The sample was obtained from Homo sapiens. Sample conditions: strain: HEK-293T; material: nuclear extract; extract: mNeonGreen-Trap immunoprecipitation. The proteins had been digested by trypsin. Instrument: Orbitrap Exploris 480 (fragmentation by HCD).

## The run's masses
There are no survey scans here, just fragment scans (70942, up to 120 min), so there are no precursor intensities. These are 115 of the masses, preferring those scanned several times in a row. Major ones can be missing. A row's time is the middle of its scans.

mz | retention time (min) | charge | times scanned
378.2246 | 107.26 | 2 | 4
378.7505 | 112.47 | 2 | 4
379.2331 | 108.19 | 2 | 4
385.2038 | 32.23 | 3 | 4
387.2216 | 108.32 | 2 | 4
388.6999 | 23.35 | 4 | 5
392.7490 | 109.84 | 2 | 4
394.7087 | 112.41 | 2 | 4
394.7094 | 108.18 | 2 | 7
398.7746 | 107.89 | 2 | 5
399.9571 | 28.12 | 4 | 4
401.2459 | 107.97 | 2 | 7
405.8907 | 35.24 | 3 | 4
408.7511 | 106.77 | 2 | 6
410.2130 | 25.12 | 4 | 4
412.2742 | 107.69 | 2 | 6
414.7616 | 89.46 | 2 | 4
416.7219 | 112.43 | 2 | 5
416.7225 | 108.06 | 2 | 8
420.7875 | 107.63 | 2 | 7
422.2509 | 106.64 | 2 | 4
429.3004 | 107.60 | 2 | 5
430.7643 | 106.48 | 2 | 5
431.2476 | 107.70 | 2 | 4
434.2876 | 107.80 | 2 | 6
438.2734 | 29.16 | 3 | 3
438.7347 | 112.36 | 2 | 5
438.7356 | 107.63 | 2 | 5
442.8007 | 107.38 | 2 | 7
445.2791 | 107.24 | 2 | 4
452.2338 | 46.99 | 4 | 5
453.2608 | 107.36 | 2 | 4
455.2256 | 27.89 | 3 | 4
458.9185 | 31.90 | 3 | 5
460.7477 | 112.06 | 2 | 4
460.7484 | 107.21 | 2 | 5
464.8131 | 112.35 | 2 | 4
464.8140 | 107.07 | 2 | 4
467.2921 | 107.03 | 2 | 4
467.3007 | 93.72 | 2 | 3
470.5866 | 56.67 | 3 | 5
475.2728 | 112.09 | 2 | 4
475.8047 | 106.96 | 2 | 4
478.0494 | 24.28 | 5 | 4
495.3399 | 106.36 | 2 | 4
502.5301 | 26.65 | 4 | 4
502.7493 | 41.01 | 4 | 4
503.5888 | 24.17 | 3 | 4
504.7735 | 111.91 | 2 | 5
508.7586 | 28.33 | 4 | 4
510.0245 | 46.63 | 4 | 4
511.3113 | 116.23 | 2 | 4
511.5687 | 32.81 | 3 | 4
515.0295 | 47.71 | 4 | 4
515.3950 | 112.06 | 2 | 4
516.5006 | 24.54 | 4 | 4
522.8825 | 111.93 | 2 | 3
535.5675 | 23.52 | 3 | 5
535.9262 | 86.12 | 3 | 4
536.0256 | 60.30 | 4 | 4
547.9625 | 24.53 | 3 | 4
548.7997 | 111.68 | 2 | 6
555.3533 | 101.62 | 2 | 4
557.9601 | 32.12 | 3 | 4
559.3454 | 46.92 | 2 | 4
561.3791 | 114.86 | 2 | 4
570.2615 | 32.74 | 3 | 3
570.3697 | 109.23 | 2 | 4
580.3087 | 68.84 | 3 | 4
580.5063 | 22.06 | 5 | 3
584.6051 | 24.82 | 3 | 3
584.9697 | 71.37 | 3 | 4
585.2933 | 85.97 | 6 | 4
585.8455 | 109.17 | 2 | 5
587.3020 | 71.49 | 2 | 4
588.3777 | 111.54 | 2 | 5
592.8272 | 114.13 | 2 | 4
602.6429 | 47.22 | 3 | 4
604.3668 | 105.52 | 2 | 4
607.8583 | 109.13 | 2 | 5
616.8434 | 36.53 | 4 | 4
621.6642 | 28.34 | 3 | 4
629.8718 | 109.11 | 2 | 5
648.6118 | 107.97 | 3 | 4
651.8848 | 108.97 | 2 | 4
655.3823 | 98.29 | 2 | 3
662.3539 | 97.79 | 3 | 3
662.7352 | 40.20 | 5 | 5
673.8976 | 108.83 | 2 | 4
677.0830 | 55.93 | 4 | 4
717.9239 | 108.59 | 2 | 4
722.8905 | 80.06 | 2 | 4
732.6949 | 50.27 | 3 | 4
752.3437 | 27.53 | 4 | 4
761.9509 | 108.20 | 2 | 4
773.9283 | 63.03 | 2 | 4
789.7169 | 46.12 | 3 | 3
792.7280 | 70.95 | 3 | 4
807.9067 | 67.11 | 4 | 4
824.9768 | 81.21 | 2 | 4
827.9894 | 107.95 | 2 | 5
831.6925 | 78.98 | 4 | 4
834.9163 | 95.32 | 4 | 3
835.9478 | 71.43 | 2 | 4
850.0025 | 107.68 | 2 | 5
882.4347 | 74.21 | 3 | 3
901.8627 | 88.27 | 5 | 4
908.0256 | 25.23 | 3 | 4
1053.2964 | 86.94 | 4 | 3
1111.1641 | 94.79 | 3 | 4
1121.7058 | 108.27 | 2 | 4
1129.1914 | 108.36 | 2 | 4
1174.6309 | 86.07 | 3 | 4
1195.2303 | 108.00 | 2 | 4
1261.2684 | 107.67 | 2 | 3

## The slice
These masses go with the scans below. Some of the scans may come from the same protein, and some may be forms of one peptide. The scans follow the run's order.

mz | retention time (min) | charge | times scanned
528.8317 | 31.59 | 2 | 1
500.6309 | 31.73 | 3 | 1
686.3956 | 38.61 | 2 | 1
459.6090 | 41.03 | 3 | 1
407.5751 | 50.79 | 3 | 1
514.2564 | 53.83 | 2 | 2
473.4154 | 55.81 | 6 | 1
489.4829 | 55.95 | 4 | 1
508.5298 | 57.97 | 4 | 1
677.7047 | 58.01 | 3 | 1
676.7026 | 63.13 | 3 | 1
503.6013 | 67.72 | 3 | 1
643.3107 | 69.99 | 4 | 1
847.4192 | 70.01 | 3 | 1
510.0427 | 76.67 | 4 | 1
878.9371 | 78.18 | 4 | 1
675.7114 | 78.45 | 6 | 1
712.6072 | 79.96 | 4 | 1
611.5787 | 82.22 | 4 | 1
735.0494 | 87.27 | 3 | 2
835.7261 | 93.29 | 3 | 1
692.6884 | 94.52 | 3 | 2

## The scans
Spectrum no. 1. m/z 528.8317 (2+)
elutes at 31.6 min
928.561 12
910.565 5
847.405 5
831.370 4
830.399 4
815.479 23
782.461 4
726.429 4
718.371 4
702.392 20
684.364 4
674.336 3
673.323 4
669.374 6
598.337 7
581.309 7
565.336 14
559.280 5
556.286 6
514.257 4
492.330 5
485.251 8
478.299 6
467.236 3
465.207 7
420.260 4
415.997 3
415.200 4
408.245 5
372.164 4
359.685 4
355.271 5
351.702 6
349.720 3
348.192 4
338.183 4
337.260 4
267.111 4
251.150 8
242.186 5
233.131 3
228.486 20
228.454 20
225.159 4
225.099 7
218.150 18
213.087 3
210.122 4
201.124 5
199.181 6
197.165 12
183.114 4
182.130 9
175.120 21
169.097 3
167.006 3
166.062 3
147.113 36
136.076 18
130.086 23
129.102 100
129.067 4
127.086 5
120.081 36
Peak assignments: 147.113 = y1; 218.150 = y2; 478.299 = y4; 565.336 = y5; 702.392 = y6; 351.702 = y6²⁺; 815.479 = y7; 408.245 = y7²⁺; 928.561 = y8; 242.186 = b2; 355.271 = b3; 492.330 = b4; 726.429 = b6; 420.260 = b7²⁺; 129.102 = y1-H2O; 130.086 = y1-NH3; 201.124 = y2-NH3; 225.159 = b2-NH3; 337.260 = b3-H2O; 338.183 = internal LHS; 348.192 = internal SFL; 372.164 = internal HSF; 485.251 = internal LHSF; 120.081 = F immonium
Best hit: KLLHSFLAK
Estimated confidence: very strong, 99%

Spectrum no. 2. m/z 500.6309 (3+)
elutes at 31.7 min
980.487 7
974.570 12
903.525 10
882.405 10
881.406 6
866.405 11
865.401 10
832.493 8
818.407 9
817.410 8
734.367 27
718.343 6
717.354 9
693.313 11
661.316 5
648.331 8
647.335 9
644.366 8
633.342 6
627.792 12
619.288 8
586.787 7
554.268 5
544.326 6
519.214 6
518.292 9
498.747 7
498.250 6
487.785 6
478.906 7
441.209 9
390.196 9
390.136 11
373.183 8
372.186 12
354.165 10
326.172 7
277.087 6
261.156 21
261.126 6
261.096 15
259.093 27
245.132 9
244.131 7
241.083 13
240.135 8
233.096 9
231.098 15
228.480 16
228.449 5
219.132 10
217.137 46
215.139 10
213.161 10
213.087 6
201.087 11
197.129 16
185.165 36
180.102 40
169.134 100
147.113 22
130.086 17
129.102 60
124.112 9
Peak assignments: 147.113 = y1; 832.493 = y7; 903.525 = y8; 974.570 = y9; 487.785 = y9²⁺; 544.326 = y10²⁺; 644.366 = y12²⁺; 213.161 = b2; 129.102 = y1-H2O; 130.086 = y1-NH3; 185.165 = a2
Best hit: LVEALAAATEKQKK
Estimated confidence: strong, 90%
Apparently also in the isolation window: LM[+15.9949]EEIMSEKENK (3+), giving 261.126 = b2; 261.156 = y2; 390.196 = y3; 518.292 = y4; 519.214 = b4; 647.335 = y5; 734.367 = y6

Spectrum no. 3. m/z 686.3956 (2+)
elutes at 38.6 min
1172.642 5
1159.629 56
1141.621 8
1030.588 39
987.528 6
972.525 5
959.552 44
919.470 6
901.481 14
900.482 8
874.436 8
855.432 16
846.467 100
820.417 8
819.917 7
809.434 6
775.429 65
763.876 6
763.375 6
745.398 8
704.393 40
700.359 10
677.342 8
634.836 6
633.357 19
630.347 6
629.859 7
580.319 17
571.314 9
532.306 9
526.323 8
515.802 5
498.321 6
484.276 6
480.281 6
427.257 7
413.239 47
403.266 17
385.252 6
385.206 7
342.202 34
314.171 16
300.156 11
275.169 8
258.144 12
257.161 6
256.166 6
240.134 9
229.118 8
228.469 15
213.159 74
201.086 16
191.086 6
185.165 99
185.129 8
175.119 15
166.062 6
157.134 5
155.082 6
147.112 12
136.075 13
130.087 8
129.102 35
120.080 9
Compared with scan 2, this peptide measures about 128.09 Da lighter. Shared peaks include scan 2's b2 and y1. Shifted by that mass, divided by the ion's charge: scan 2's y7 to 704.393 (y6 here), y8 to 775.429 (y7 here), y9 to 846.467 (y8 here), y10²⁺ to 480.281 (y9²⁺ here), y12²⁺ to 580.319 (y11²⁺ here).
Peak assignments: 147.112 = y1; 275.169 = y2; 403.266 = y3; 532.306 = y4; 633.357 = y5; 704.393 = y6; 775.429 = y7; 846.467 = y8; 959.552 = y9; 480.281 = y9²⁺; 1030.588 = y10; 515.802 = y10²⁺; 1159.629 = y11; 580.319 = y11²⁺; 629.859 = y12²⁺; 213.159 = b2; 342.202 = b3; 413.239 = b4; 526.323 = b5; 129.102 = y1-H2O; 130.087 = y1-NH3; 257.161 = y2-H2O; 258.144 = y2-NH3; 385.252 = y3-H2O; 1141.621 = y11-H2O; 571.314 = y11-H2O²⁺; 185.165 = a2; 157.134 = internal AL-CO; 185.129 = internal AL; 201.086 = internal EA; 229.118 = internal VE; 256.166 = internal ALA; 300.156 = internal VEA; 314.171 = internal EAL; 385.206 = internal EALA
Best hit: LVEALAAATEKQK
Estimated confidence: very strong, 99%

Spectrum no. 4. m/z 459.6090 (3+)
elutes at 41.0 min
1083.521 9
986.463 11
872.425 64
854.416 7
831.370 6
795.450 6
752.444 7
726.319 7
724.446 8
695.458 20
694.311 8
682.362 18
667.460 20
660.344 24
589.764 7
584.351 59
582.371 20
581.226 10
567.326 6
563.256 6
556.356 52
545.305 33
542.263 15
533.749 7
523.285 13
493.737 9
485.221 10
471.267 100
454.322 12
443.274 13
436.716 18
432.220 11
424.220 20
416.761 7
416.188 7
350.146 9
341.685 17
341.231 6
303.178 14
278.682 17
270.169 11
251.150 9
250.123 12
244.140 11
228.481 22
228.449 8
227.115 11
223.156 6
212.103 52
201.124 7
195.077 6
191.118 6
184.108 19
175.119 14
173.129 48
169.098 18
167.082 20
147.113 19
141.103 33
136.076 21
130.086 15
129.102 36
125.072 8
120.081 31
Peak assignments: 175.119 = y1; 303.178 = y2; 432.220 = y3; 545.305 = y4; 682.362 = y5; 341.685 = y5²⁺; 795.450 = y6; 341.231 = b3; 582.371 = b5; 695.458 = b6; 416.761 = b7²⁺; 667.460 = a6
Best hit: RALLQLHLEQR
Estimated confidence: very strong, 99%
Apparently also in the isolation window: SRINLPAPNPDHVGGYK (4+), giving 147.113 = y1; 244.140 = b2; 424.220 = y4; 471.267 = b4; 523.285 = y5; 584.351 = b5; 660.344 = y6; 752.444 = b7; 872.425 = y8; 986.463 = y9; 1083.521 = y10

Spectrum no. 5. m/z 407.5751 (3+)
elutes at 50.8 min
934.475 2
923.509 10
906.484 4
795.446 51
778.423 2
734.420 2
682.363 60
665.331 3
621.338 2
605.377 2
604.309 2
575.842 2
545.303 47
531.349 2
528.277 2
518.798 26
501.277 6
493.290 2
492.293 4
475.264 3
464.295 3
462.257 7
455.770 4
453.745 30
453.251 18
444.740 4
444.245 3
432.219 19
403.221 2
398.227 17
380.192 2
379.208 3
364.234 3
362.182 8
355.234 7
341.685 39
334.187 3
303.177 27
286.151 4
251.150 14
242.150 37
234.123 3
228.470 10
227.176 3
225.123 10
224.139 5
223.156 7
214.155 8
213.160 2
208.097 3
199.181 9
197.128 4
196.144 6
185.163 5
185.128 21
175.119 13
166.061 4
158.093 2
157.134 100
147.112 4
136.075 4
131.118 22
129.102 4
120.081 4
Relative to scan 4, the neutral mass is about 156.10 Da lighter. Recurring here: scan 4's y1, y2, y3, y4, y5, y5²⁺ and y6. Shifted by that mass: that scan's b3 to 185.128 (b2 here).
Peak assignments: 175.119 = y1; 303.177 = y2; 432.219 = y3; 545.303 = y4; 682.363 = y5; 341.685 = y5²⁺; 795.446 = y6; 398.227 = y6²⁺; 923.509 = y7; 462.257 = y7²⁺; 518.798 = y8²⁺; 185.128 = b2; 158.093 = y1-NH3; 286.151 = y2-NH3; 208.097 = y3-NH3²⁺; 528.277 = y4-NH3; 665.331 = y5-NH3; 778.423 = y6-NH3; 906.484 = y7-NH3; 453.251 = y7-H2O²⁺; 453.745 = y7-NH3²⁺; 157.134 = a2; 199.181 = internal LL-CO; 214.155 = internal LQ-CO; 223.156 = internal LH-CO; 227.176 = internal LL; 242.150 = internal LQ; 251.150 = internal LH; 355.234 = internal LLQ; 362.182 = internal HLE-H2O; 364.234 = internal LHL; 379.208 = internal QLH; 380.192 = internal HLE; 492.293 = internal LQLH
Best hit: ALLQLHLEQR
Estimated confidence: very strong, 99%

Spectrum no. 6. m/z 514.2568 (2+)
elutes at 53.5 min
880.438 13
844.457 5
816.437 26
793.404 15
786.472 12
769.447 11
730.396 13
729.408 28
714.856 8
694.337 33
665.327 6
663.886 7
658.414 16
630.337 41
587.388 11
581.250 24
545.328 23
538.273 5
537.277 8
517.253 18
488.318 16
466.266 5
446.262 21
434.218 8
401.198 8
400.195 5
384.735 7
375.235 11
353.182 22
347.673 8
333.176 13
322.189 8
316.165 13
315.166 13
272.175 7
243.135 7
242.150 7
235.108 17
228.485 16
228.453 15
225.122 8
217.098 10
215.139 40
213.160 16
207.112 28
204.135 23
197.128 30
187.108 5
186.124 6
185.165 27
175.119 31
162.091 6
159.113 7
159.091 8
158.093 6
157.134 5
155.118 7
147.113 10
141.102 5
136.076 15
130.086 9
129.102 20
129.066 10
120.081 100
Peak assignments: 175.119 = y1; 434.218 = y3; 581.250 = y4; 694.337 = y5; 347.673 = y5²⁺; 793.404 = y6; 880.438 = y7; 235.108 = b2; 158.093 = y1-NH3; 517.253 = y4-CH4SO; 630.337 = y5-CH4SO; 729.408 = y6-CH4SO; 816.437 = y7-CH4SO; 217.098 = b2-H2O; 316.165 = b3-H2O; 207.112 = a2; 120.081 = F immonium
Best hit: FSVLM[+15.9949]QMR
Estimated confidence: strong, 95%
Apparently also in the isolation window: EIQIVLEGK (2+), giving 147.113 = y1; 204.135 = y2; 243.135 = b2; 333.176 = y3; 446.262 = y4; 545.328 = y5; 658.414 = y6; 786.472 = y7

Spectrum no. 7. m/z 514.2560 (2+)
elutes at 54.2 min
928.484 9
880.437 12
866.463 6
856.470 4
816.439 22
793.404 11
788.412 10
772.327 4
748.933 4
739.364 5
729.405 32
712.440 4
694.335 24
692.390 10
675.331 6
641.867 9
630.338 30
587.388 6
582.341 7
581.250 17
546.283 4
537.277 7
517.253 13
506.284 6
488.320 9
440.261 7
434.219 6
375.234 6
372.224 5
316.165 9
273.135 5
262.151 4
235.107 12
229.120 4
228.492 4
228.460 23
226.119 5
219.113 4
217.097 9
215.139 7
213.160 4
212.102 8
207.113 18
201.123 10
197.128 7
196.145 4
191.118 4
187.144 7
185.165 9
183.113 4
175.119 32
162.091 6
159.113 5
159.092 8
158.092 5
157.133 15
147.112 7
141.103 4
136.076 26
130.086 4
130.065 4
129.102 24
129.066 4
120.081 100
The same precursor as scan 6. Shared peaks include scan 6's b2, y1, y3, y4, y5, y6 and y7.
Peak assignments: 175.119 = y1; 434.219 = y3; 581.250 = y4; 694.335 = y5; 793.404 = y6; 880.437 = y7; 235.107 = b2; 158.092 = y1-NH3; 517.253 = y4-CH4SO; 630.338 = y5-CH4SO; 729.405 = y6-CH4SO; 816.439 = y7-CH4SO; 217.097 = b2-H2O; 316.165 = b3-H2O; 207.113 = a2; 120.081 = F immonium
Best hit: FSVLM[+15.9949]QMR
Estimated confidence: strong, 95%

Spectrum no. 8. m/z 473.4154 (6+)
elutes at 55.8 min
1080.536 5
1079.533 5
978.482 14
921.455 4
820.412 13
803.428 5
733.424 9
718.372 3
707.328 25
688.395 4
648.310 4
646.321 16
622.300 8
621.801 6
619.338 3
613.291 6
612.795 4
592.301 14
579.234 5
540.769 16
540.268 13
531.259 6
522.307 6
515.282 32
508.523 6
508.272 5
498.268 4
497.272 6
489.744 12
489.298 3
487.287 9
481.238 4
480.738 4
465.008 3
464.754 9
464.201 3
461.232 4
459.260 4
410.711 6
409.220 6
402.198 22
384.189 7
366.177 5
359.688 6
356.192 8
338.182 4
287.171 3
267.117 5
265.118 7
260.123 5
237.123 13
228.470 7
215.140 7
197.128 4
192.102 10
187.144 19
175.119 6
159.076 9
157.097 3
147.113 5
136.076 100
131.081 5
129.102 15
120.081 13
Peak assignments: 175.119 = y1; 409.220 = y3; 522.307 = y4; 688.395 = y12²⁺; 459.260 = y12³⁺; 803.428 = y14²⁺; 619.338 = y16³⁺; 215.140 = b2; 197.128 = b2-H2O; 1080.536 = b20-NH3²⁺; 187.144 = a2; 338.182 = internal SHL; 481.238 = internal HLTE; 136.076 = Y immonium
Best hit: LTEADYLSSHLTEGPHRVVAHLYAR
Estimated confidence: strong, 90%
Apparently also in the isolation window: KGTDIMYTGTLDCWRK (4+), giving 147.113 = y1; 287.171 = b3; 402.198 = b4; 515.282 = b5; 592.301 = y4; 646.321 = b6; 707.328 = y5; 820.412 = y6; 978.482 = y8; 1079.533 = y9

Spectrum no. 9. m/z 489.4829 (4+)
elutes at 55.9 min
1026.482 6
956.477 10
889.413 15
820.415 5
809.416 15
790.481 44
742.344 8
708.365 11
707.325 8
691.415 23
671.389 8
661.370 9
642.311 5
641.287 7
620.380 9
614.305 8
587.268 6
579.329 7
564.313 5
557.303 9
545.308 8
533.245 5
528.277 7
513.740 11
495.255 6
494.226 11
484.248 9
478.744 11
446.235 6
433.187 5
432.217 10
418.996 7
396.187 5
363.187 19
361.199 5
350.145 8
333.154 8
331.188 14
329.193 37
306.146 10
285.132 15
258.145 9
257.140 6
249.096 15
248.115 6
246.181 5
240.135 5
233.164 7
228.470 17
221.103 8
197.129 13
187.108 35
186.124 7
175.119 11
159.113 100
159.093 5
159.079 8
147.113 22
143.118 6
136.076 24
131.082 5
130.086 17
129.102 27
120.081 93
Peak assignments: 147.113 = y1; 363.187 = y3; 494.226 = y4; 641.287 = y5; 742.344 = y6; 889.413 = y7; 1026.482 = y8; 513.740 = y8²⁺; 587.268 = y9²⁺; 285.132 = b5²⁺; 129.102 = y1-H2O; 130.086 = y1-NH3; 258.145 = y2-H2O; 248.115 = b2-H2O; 249.096 = b2-NH3; 350.145 = b3-NH3; 333.154 = b6-H2O²⁺; 120.081 = F immonium
Best hit: QHTTTNVFHFTFMSEK
Estimated confidence: very strong, 99%

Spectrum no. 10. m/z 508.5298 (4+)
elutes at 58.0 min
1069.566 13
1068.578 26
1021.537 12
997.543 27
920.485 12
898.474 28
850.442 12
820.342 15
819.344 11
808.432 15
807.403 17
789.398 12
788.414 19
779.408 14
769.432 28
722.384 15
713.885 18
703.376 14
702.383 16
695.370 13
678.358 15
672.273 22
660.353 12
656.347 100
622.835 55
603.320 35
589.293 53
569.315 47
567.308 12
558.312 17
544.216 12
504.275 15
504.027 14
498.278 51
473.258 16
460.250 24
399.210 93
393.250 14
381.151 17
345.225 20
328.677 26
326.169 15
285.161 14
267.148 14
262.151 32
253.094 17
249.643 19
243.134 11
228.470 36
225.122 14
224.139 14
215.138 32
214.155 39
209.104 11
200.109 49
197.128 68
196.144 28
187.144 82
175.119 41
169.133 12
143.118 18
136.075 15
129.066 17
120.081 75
Peak assignments: 175.119 = y1; 262.151 = y2; 399.210 = y3; 200.109 = y3²⁺; 498.278 = y4; 249.643 = y4²⁺; 569.315 = y5; 285.161 = y5²⁺; 656.347 = y6; 328.677 = y6²⁺; 769.432 = y7; 898.474 = y8; 997.543 = y9; 1068.578 = y10; 603.320 = y11²⁺; 788.414 = y14²⁺; 779.408 = y14-H2O²⁺; 224.139 = b2-H2O; 225.122 = b2-NH3; 326.169 = b3-NH3; 567.308 = b5-H2O; 695.370 = b6-H2O; 473.258 = b8-H2O²⁺; 558.312 = b10-H2O²⁺; 622.835 = b11-H2O²⁺; 808.432 = b15-NH3²⁺; 920.485 = b17-NH3²⁺; 214.155 = a2; 504.027 = prec-H2O⁴⁺; 504.275 = prec-NH3⁴⁺; 187.144 = internal LT-CO; 197.128 = internal LT-H2O; 209.104 = internal HA; 215.138 = internal LT; 243.134 = internal LE
Best hit: QLTLEQLHAVEISAVHSR
Estimated confidence: very strong, 99%
Apparently also in the isolation window: DHQYQFLEDAVR (3+), giving 253.094 = b2; 345.225 = y3; 381.151 = b3; 460.250 = y4; 544.216 = b4; 589.293 = y5; 672.273 = b5; 819.344 = b6

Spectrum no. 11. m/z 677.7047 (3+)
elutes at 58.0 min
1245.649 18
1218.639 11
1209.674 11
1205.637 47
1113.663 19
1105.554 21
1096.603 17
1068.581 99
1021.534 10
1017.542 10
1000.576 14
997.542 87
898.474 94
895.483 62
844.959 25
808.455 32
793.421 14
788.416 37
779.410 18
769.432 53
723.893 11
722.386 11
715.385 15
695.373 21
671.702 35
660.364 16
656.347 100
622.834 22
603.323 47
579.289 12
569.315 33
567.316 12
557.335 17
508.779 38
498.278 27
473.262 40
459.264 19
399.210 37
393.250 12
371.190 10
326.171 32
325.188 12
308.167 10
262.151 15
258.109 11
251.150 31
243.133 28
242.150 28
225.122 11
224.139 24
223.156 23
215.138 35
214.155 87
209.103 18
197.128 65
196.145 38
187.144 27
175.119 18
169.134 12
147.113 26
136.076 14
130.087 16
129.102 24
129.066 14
Same neutral mass as scan 10, at another charge and at about the same time. Recurring here: scan 10's y5, y6, y7, y8, y9, y10, y11²⁺ and y14²⁺.
Peak assignments: 175.119 = y1; 262.151 = y2; 399.210 = y3; 498.278 = y4; 569.315 = y5; 656.347 = y6; 769.432 = y7; 898.474 = y8; 997.542 = y9; 1068.581 = y10; 1205.637 = y11; 603.323 = y11²⁺; 723.893 = y13²⁺; 788.416 = y14²⁺; 844.959 = y15²⁺; 895.483 = y16²⁺; 242.150 = b2; 567.316 = b10²⁺; 715.385 = y13-NH3²⁺; 779.410 = y14-H2O²⁺; 224.139 = b2-H2O; 225.122 = b2-NH3; 325.188 = b3-H2O; 326.171 = b3-NH3; 695.373 = b6-H2O; 808.455 = b7-H2O; 473.262 = b8-H2O²⁺; 1017.542 = b9-NH3; 508.779 = b9-H2O²⁺; 1245.649 = b11-NH3; 622.834 = b11-H2O²⁺; 214.155 = a2; 671.702 = prec-H2O³⁺; 187.144 = internal LT-CO; 197.128 = internal LT-H2O; 209.103 = internal HA; 215.138 = internal LT; 223.156 = internal LH-CO; 243.133 = internal LE; 251.150 = internal LH; 258.109 = internal EQ; 371.190 = internal LEQ
Best hit: QLTLEQLHAVEISAVHSR
Estimated confidence: very strong, 99%

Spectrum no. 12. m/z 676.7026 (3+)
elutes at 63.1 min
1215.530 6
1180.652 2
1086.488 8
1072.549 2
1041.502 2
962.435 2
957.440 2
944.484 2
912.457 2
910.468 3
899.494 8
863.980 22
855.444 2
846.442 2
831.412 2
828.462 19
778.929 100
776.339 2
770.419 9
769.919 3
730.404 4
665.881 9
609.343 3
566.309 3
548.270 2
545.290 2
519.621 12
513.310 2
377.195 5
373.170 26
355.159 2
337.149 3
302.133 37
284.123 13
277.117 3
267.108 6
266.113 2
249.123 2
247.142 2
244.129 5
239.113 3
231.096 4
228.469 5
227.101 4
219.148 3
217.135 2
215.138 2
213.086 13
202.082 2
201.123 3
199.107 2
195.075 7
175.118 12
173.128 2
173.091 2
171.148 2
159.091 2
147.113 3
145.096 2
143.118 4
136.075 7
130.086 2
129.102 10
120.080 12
Peak assignments: 175.118 = y1; 377.195 = y3; 545.290 = y9²⁺; 609.343 = y10²⁺; 665.881 = y11²⁺; 730.404 = y12²⁺; 778.929 = y13²⁺; 828.462 = y14²⁺; 863.980 = y15²⁺; 899.494 = y16²⁺; 231.096 = b2; 302.133 = b3; 373.170 = b4; 1180.652 = b11; 831.412 = y7-NH3; 1072.549 = y9-NH3; 769.919 = y13-H2O²⁺; 770.419 = y13-NH3²⁺; 213.086 = b2-H2O; 284.123 = b3-H2O; 355.159 = b4-H2O; 145.096 = internal TA-CO; 173.091 = internal TA; 173.128 = internal IS-CO; 199.107 = internal PE-CO; 201.123 = internal IS; 227.101 = internal PE; 244.129 = internal TAA
Best hit: [+42.0106]-STAAVPELKQISRVEAMR
Estimated confidence: very strong, 99%
Apparently also in the isolation window: HEEEFDLFMR (2+), giving 267.108 = b2; 566.309 = y4; 957.440 = y7; 1086.488 = y8; 1215.530 = y9

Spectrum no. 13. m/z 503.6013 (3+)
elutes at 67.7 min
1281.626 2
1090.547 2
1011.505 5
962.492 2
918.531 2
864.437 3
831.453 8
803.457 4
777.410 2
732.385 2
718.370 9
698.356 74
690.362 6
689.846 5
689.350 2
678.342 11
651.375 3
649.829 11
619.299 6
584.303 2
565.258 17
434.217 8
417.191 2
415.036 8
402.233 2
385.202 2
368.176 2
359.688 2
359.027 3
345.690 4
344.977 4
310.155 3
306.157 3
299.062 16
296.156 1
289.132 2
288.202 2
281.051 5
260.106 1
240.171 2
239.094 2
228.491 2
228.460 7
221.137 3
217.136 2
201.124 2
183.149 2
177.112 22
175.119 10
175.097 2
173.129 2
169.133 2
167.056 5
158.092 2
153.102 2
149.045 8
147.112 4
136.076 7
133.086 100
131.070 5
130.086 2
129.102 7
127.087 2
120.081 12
Peak assignments: 175.119 = y1; 306.157 = y2; 434.217 = y3; 565.258 = y4; 678.342 = y5; 777.410 = y6; 864.437 = y7; 1011.505 = y8; 584.303 = y9²⁺; 649.829 = y10²⁺; 698.356 = y11²⁺; 732.385 = b6; 831.453 = b7; 158.092 = y1-NH3; 289.132 = y2-NH3; 417.191 = y3-NH3; 1281.626 = y10-NH3; 689.350 = y11-H2O²⁺; 689.846 = y11-NH3²⁺; 183.149 = a2; 803.457 = a7; 260.106 = internal MQ; 385.202 = internal PMR; 619.299 = internal PMRFS; 718.370 = internal PMRFSV; 120.081 = F immonium
Best hit: IPMRFSVLMQMR
Estimated confidence: very strong, 99%

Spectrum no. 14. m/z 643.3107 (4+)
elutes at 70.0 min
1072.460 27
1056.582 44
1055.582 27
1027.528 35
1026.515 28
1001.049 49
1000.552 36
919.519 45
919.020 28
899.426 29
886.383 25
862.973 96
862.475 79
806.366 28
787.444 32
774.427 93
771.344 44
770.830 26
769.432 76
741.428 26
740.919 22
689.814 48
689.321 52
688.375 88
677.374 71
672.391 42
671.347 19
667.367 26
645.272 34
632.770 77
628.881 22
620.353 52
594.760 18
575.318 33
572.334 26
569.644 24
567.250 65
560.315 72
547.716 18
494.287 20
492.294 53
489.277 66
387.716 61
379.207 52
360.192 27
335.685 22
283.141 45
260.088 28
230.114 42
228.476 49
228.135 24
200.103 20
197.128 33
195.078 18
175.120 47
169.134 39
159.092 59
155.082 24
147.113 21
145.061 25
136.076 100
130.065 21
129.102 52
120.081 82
Peak assignments: 175.120 = y1; 379.207 = y3; 492.294 = y4; 620.353 = y5; 677.374 = y6; 774.427 = y7; 387.716 = y7²⁺; 567.250 = b11²⁺; 632.770 = b12²⁺; 689.321 = b13²⁺; 806.366 = b15²⁺; 283.141 = internal ANP; 120.081 = F immonium; 136.076 = Y immonium; 159.092 = W immonium
Best hit: LGPGWSHSCHAMLYAANPGQLFGR
Estimated confidence: strong, 90%

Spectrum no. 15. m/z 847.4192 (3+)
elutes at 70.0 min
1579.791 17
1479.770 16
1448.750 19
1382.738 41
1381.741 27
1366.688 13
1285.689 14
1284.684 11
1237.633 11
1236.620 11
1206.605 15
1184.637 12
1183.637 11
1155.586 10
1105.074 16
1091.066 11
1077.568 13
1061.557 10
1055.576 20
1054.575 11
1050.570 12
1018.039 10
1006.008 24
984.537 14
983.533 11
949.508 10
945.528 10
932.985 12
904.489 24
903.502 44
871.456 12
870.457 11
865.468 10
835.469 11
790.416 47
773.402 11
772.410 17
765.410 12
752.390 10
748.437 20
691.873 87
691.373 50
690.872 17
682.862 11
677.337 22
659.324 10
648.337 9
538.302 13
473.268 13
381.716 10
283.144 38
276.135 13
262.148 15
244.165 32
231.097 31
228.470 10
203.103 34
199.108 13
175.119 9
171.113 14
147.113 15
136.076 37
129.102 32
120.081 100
Peak assignments: 175.119 = y1; 262.148 = y2; 538.302 = y4; 748.437 = y6; 835.469 = y7; 949.508 = y8; 1077.568 = y9; 1206.605 = y10; 1448.750 = y13; 1579.791 = y14; 1006.008 = y18²⁺; 1091.066 = y20²⁺; 1155.586 = y21²⁺; 231.097 = b2; 203.103 = a2; 120.081 = F immonium; 136.076 = Y immonium
Best hit: TEEGLGFNIMGGKEQNSPIYISR
Estimated confidence: very strong, 99%
Apparently also in the isolation window: GPHLANSILFQSSGLTNGIIEEKDIHEELPK (4+), giving 147.113 = y1; 244.165 = y2; 677.337 = b7; 752.390 = y6; 790.416 = b8; 903.502 = b9; 1050.570 = b10; 1366.688 = y11; 1479.770 = y12

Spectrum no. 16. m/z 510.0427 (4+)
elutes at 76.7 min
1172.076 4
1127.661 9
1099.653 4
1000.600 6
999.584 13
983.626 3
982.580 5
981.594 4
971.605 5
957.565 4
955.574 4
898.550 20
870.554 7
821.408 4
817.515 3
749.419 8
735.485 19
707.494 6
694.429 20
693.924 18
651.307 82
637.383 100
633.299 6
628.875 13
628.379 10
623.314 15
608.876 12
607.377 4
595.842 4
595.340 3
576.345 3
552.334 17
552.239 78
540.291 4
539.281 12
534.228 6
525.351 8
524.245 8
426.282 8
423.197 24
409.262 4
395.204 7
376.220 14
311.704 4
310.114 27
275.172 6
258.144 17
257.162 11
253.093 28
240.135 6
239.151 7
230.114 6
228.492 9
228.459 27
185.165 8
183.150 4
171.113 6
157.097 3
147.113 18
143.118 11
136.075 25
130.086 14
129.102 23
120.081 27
Peak assignments: 147.113 = y1; 275.172 = y2; 376.220 = y3; 539.281 = y4; 749.419 = y6; 552.334 = y9²⁺; 608.876 = y10²⁺; 637.383 = y11²⁺; 693.924 = y12²⁺; 253.093 = b2; 310.114 = b3; 423.197 = b4; 552.239 = b5; 651.307 = b6; 821.408 = b8; 595.340 = b11²⁺; 129.102 = y1-H2O; 130.086 = y1-NH3; 257.162 = y2-H2O; 258.144 = y2-NH3; 628.379 = y11-H2O²⁺; 628.875 = y11-NH3²⁺; 534.228 = b5-H2O; 633.299 = b6-H2O; 395.204 = a4; 524.245 = a5; 623.314 = a6; 143.118 = internal GL-CO; 171.113 = internal GL; 230.114 = internal TQ; 426.282 = internal GLVR; 136.075 = Y immonium; 595.842 = b11²⁺ isotope; 694.429 = y12²⁺ isotope
Best hit: DHGLEVLGLVRVPLYTQK
Estimated confidence: very strong, 99%

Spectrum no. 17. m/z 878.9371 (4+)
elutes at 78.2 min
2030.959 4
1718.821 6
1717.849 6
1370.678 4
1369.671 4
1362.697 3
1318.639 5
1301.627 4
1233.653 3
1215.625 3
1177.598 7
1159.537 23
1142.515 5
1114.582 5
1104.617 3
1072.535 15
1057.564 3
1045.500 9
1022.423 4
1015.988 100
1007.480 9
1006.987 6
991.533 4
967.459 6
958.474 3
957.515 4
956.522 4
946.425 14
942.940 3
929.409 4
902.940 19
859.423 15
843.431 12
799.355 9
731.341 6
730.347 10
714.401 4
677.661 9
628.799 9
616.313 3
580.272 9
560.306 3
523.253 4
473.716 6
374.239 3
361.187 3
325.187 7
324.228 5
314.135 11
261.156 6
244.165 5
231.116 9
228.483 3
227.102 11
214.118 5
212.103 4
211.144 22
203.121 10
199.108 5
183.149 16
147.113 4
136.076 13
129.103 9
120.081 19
Peak assignments: 147.113 = y1; 261.156 = y2; 374.239 = y3; 560.306 = y5; 991.533 = y8; 1104.617 = y9; 1233.653 = y10; 1362.697 = y11; 1717.849 = y14; 859.423 = y14²⁺; 902.940 = y15²⁺; 967.459 = y16²⁺; 2030.959 = y17; 1015.988 = y17²⁺; 677.661 = y17³⁺; 1072.535 = y18²⁺; 1177.598 = y20²⁺; 799.355 = b8; 946.425 = b9; 473.716 = b9²⁺; 1045.500 = b10; 523.253 = b10²⁺; 1159.537 = b11; 580.272 = b11²⁺; 628.799 = b12²⁺; 1369.671 = b13; 129.103 = y1-H2O; 1006.987 = y17-H2O²⁺; 1007.480 = y17-NH3²⁺; 929.409 = b9-NH3; 1142.515 = b11-NH3; 183.149 = internal PL-CO; 199.108 = internal PE-CO; 211.144 = internal PL; 212.103 = internal NP; 214.118 = internal VN; 227.102 = internal PE; 314.135 = internal PES; 324.228 = internal PLI; 325.187 = internal NPL; 361.187 = internal FVN; 120.081 = F immonium; 1370.678 = b13 isotope
Best hit: DSENKGPAFVNPLIPESPEEEELFRQGELNK
Estimated confidence: very strong, 99%

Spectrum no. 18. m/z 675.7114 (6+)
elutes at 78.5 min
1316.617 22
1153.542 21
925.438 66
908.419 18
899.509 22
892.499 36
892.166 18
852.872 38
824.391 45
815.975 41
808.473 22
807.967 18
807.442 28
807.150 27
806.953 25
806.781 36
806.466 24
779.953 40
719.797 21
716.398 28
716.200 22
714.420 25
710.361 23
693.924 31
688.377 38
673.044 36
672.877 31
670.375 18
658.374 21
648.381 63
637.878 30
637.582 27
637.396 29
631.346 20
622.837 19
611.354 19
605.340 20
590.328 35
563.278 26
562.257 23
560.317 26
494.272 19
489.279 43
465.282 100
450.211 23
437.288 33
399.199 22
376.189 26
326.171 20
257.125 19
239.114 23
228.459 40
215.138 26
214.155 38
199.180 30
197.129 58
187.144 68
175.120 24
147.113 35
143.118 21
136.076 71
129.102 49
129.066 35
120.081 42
Against scan 16, the neutral mass is about 2012.08 Da heavier. Shared peaks include that scan's y1, y11²⁺ and y12²⁺.
Peak assignments: 147.113 = y1; 637.396 = y11²⁺; 693.924 = y12²⁺; 807.967 = y14²⁺; 806.466 = y21³⁺; 892.166 = y24³⁺; 688.377 = b12²⁺; 129.102 = y1-H2O; 326.171 = b3-NH3; 622.837 = b11-H2O²⁺; 214.155 = a2; 672.877 = prec-NH3⁶⁺; 136.076 = Y immonium; 673.044 = prec-NH3⁶⁺ isotope; 808.473 = y14²⁺ isotope; 892.499 = y24³⁺ isotope
Best hit: QLTLEQLHAVEISAVHSRDHGLEVLGLVRVPLYTQK
Estimated confidence: weak, 60%
Apparently also in the isolation window: GAQAAIVVYDITNTDTFAR (3+), giving 129.066 = b2; 175.120 = y1; 257.125 = b3; 399.199 = b5; 494.272 = y4; 611.354 = b7; 824.391 = y7; 925.438 = y8; 1316.617 = y11

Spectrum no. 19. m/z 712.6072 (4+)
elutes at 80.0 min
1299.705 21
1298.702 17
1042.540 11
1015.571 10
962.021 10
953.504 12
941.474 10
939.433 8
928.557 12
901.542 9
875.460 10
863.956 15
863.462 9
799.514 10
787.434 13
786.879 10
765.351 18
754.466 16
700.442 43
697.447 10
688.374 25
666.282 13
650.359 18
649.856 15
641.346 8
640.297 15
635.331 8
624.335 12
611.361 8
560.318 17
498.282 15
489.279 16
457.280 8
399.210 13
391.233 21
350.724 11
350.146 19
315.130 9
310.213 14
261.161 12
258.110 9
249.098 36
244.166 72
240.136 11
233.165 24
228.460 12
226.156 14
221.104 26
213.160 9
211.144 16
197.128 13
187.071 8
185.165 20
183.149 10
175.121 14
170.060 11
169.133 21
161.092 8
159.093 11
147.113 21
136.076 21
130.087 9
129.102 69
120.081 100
Peak assignments: 147.113 = y1; 244.166 = y2; 391.233 = y3; 700.442 = y6; 350.724 = y6²⁺; 799.514 = y7; 928.557 = y8; 249.098 = b2; 350.146 = b3; 666.282 = b6; 765.351 = b7; 129.102 = y1-H2O; 130.087 = y1-NH3; 226.156 = y2-H2O; 640.297 = b11-H2O²⁺; 221.104 = a2; 310.213 = internal VPL; 457.280 = internal PLVF; 120.081 = F immonium
Best hit: [-17.0265]-QHTTTNVFHFTFMSEKEVPLVFPK
Estimated confidence: strong, 90%

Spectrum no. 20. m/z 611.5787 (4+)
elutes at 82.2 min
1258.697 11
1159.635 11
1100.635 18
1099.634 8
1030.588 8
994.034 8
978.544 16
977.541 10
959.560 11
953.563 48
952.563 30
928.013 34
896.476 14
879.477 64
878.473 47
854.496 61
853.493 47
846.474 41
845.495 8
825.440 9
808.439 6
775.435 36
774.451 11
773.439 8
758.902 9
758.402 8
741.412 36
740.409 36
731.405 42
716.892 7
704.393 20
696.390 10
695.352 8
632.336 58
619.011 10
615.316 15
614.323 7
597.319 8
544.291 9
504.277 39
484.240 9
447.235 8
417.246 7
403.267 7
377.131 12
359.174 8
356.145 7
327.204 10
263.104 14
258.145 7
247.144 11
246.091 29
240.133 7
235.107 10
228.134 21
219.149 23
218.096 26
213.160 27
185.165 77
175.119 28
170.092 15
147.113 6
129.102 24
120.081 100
Against scan 3, the neutral mass is about 1071.51 Da heavier. Recurring here: scan 3's y1, y3, y6, y7, y8, y9, y10 and y11.
Peak assignments: 147.113 = y1; 403.267 = y3; 704.393 = y6; 775.435 = y7; 846.474 = y8; 959.560 = y9; 1030.588 = y10; 1159.635 = y11; 1258.697 = y12; 879.477 = y16²⁺; 928.013 = y17²⁺; 619.011 = y17³⁺; 213.160 = b2; 327.204 = b3; 129.102 = y1-H2O; 258.145 = y2-NH3; 758.402 = y7-NH3; 185.165 = a2; 356.145 = internal PEE; 359.174 = internal LNM; 377.131 = internal NMM; 484.240 = internal PEEK; 696.390 = internal PEEKLV
Best hit: VLNMMPEEKLVEALAAATEKQK
Estimated confidence: very strong, 99%
Apparently also in the isolation window: KGFNPPVLVFVQSIER (3+), giving 175.119 = y1; 417.246 = y3; 447.235 = b4; 504.277 = y4; 544.291 = b5; 632.336 = y5; 731.405 = y6; 740.409 = b7; 853.493 = b8; 878.473 = y7; 952.563 = b9; 977.541 = y8; 1099.634 = b10

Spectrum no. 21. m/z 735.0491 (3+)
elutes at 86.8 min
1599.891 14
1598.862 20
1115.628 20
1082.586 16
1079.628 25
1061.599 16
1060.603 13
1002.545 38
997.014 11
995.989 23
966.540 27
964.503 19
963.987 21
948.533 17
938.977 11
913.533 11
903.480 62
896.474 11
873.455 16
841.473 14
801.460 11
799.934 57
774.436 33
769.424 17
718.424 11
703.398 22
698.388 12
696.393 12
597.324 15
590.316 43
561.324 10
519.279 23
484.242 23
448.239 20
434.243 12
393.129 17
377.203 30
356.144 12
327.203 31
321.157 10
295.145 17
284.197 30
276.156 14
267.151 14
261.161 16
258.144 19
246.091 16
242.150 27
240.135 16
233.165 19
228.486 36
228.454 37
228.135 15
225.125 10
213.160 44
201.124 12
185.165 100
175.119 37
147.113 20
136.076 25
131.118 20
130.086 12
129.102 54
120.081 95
Against scan 20, the neutral mass is about 240.16 Da lighter. The peaks in common include scan 20's b2, b3 and y1.
Peak assignments: 147.113 = y1; 276.156 = y2; 377.203 = y3; 448.239 = y4; 519.279 = y5; 590.316 = y6; 703.398 = y7; 774.436 = y8; 903.480 = y9; 1002.545 = y10; 1115.628 = y11; 1598.862 = y15; 799.934 = y15²⁺; 873.455 = y16²⁺; 938.977 = y17²⁺; 995.989 = y18²⁺; 213.160 = b2; 327.203 = b3; 964.503 = b18²⁺; 129.102 = y1-H2O; 130.086 = y1-NH3; 258.144 = y2-H2O; 185.165 = a2; 228.135 = internal LN; 246.091 = internal NM; 356.144 = internal PEE; 393.129 = internal NMM[+15.9949]; 484.242 = internal PEEK; 597.324 = internal PEEKL; 696.393 = internal PEEKLV
Best hit: VLNMM[+15.9949]PEEKLVEALAAATEK
Estimated confidence: strong, 95%

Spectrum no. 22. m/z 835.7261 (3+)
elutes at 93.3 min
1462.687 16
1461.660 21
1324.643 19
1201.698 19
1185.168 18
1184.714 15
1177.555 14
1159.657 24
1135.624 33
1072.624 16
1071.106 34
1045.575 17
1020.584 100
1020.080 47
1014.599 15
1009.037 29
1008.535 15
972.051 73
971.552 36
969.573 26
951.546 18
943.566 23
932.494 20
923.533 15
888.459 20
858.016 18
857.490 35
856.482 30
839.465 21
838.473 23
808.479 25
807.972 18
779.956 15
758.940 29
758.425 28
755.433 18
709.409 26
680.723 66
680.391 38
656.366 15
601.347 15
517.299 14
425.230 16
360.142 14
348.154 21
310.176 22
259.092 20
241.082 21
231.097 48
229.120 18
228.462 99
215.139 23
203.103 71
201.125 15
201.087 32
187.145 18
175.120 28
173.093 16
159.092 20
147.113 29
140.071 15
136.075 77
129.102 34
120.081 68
Peak assignments: 147.113 = y1; 310.176 = y2; 1177.555 = y9; 1461.660 = y11; 231.097 = b2; 360.142 = b3; 129.102 = y1-H2O; 203.103 = a2; 120.081 = F immonium; 136.075 = Y immonium
Best hit: TEEEEISLIHFFGEEYLEYK
Estimated confidence: strong, 90%

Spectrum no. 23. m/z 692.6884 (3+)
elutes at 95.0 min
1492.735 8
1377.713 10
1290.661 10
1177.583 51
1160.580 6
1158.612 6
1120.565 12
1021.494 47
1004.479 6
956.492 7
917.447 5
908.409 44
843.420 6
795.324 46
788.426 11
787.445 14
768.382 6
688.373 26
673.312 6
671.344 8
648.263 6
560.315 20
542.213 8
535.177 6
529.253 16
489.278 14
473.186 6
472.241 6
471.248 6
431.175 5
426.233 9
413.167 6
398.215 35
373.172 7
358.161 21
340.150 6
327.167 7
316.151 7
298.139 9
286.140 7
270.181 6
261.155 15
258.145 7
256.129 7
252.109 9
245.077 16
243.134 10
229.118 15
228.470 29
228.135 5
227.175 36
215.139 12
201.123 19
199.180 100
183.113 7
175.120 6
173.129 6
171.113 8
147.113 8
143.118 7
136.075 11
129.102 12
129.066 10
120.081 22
Peak assignments: 147.113 = y1; 261.155 = y2; 398.215 = y3; 529.253 = y4; 795.324 = y6; 908.409 = y7; 1021.494 = y8; 1120.565 = y9; 1177.583 = y10; 1290.661 = y11; 1377.713 = y12; 1492.735 = y13; 227.175 = b2; 471.248 = b4; 956.492 = b9; 129.102 = y1-H2O; 1004.479 = y8-NH3; 768.382 = b7-H2O; 199.180 = a2; 143.118 = internal LG-CO; 171.113 = internal LG; 173.129 = internal SL-CO; 183.113 = internal SL-H2O; 201.123 = internal SL; 215.139 = internal LE-CO; 229.118 = internal DL; 243.134 = internal LE; 245.077 = internal ED; 252.109 = internal HN; 258.145 = internal SLG; 270.181 = internal LGV; 298.139 = internal LDS-H2O; 316.151 = internal LDS; 340.150 = internal LED-H2O; 358.161 = internal LED; 373.172 = internal DSLG; 431.175 = internal DLDS; 473.186 = internal EDLD; 535.177 = internal CYMH; 136.075 = Y immonium
Best hit: ILEDLDSLGVLICYMHNK
Estimated confidence: very strong, 99%

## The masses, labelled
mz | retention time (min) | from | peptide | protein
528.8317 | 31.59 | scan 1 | KLLHSFLAK | ACOT9
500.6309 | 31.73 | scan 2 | LVEALAAATEKQKK | NUDT16L1
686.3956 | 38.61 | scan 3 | LVEALAAATEKQK | NUDT16L1
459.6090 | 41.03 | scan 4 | RALLQLHLEQR | TUSC1
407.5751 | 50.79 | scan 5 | ALLQLHLEQR | TUSC1
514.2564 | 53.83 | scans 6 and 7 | FSVLM[+15.9949]QMR | NUDT16L1
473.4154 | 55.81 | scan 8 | LTEADYLSSHLTEGPHRVVAHLYAR | NUDT16L1
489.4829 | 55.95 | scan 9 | QHTTTNVFHFTFMSEK | ACOT9
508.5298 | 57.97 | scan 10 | QLTLEQLHAVEISAVHSR | NUDT16L1
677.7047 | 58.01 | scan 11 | QLTLEQLHAVEISAVHSR | NUDT16L1
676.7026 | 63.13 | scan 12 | [+42.0106]-STAAVPELKQISRVEAMR | NUDT16L1
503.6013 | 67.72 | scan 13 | IPMRFSVLMQMR | NUDT16L1
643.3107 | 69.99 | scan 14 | LGPGWSHSCHAMLYAANPGQLFGR | NUDT16L1
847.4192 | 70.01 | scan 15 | TEEGLGFNIMGGKEQNSPIYISR | LIN7C
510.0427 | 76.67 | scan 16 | DHGLEVLGLVRVPLYTQK | NUDT16L1
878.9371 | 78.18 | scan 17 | DSENKGPAFVNPLIPESPEEEELFRQGELNK | ACOT9
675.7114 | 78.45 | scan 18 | QLTLEQLHAVEISAVHSRDHGLEVLGLVRVPLYTQK (uncertain) | NUDT16L1, if the peptide is right
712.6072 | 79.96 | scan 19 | [-17.0265]-QHTTTNVFHFTFMSEKEVPLVFPK | ACOT9
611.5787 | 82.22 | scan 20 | VLNMMPEEKLVEALAAATEKQK | NUDT16L1
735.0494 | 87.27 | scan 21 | VLNMM[+15.9949]PEEKLVEALAAATEK | NUDT16L1
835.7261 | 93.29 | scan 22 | TEEEEISLIHFFGEEYLEYK | ICMT
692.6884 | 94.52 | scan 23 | ILEDLDSLGVLICYMHNK | ACOT9

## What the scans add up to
- Scans 1, 9, 17, 19 and 23: 5 peptides of Acyl-coenzyme A thioesterase 9, mitochondrial (ACOT9, Q9Y305). These scans cover residues 65-73, 116-133, 207-237 and 384-407 of its 439 residues.
- Scans 2, 3, 6, 7, 8, 10, 11, 12, 13, 14, 16, 20 and 21: 11 peptides of Tudor-interacting repair regulator protein (NUDT16L1, Q9BRJ7). These scans cover residues 2-55, 91-151 and 179-201 of its 211 residues. Scan 18 may belong here too.
- Scans 4 and 5: 2 peptides of Tumor suppressor candidate gene 1 protein (TUSC1, Q2TAM9). These scans cover residues 167-177 of its 209 residues.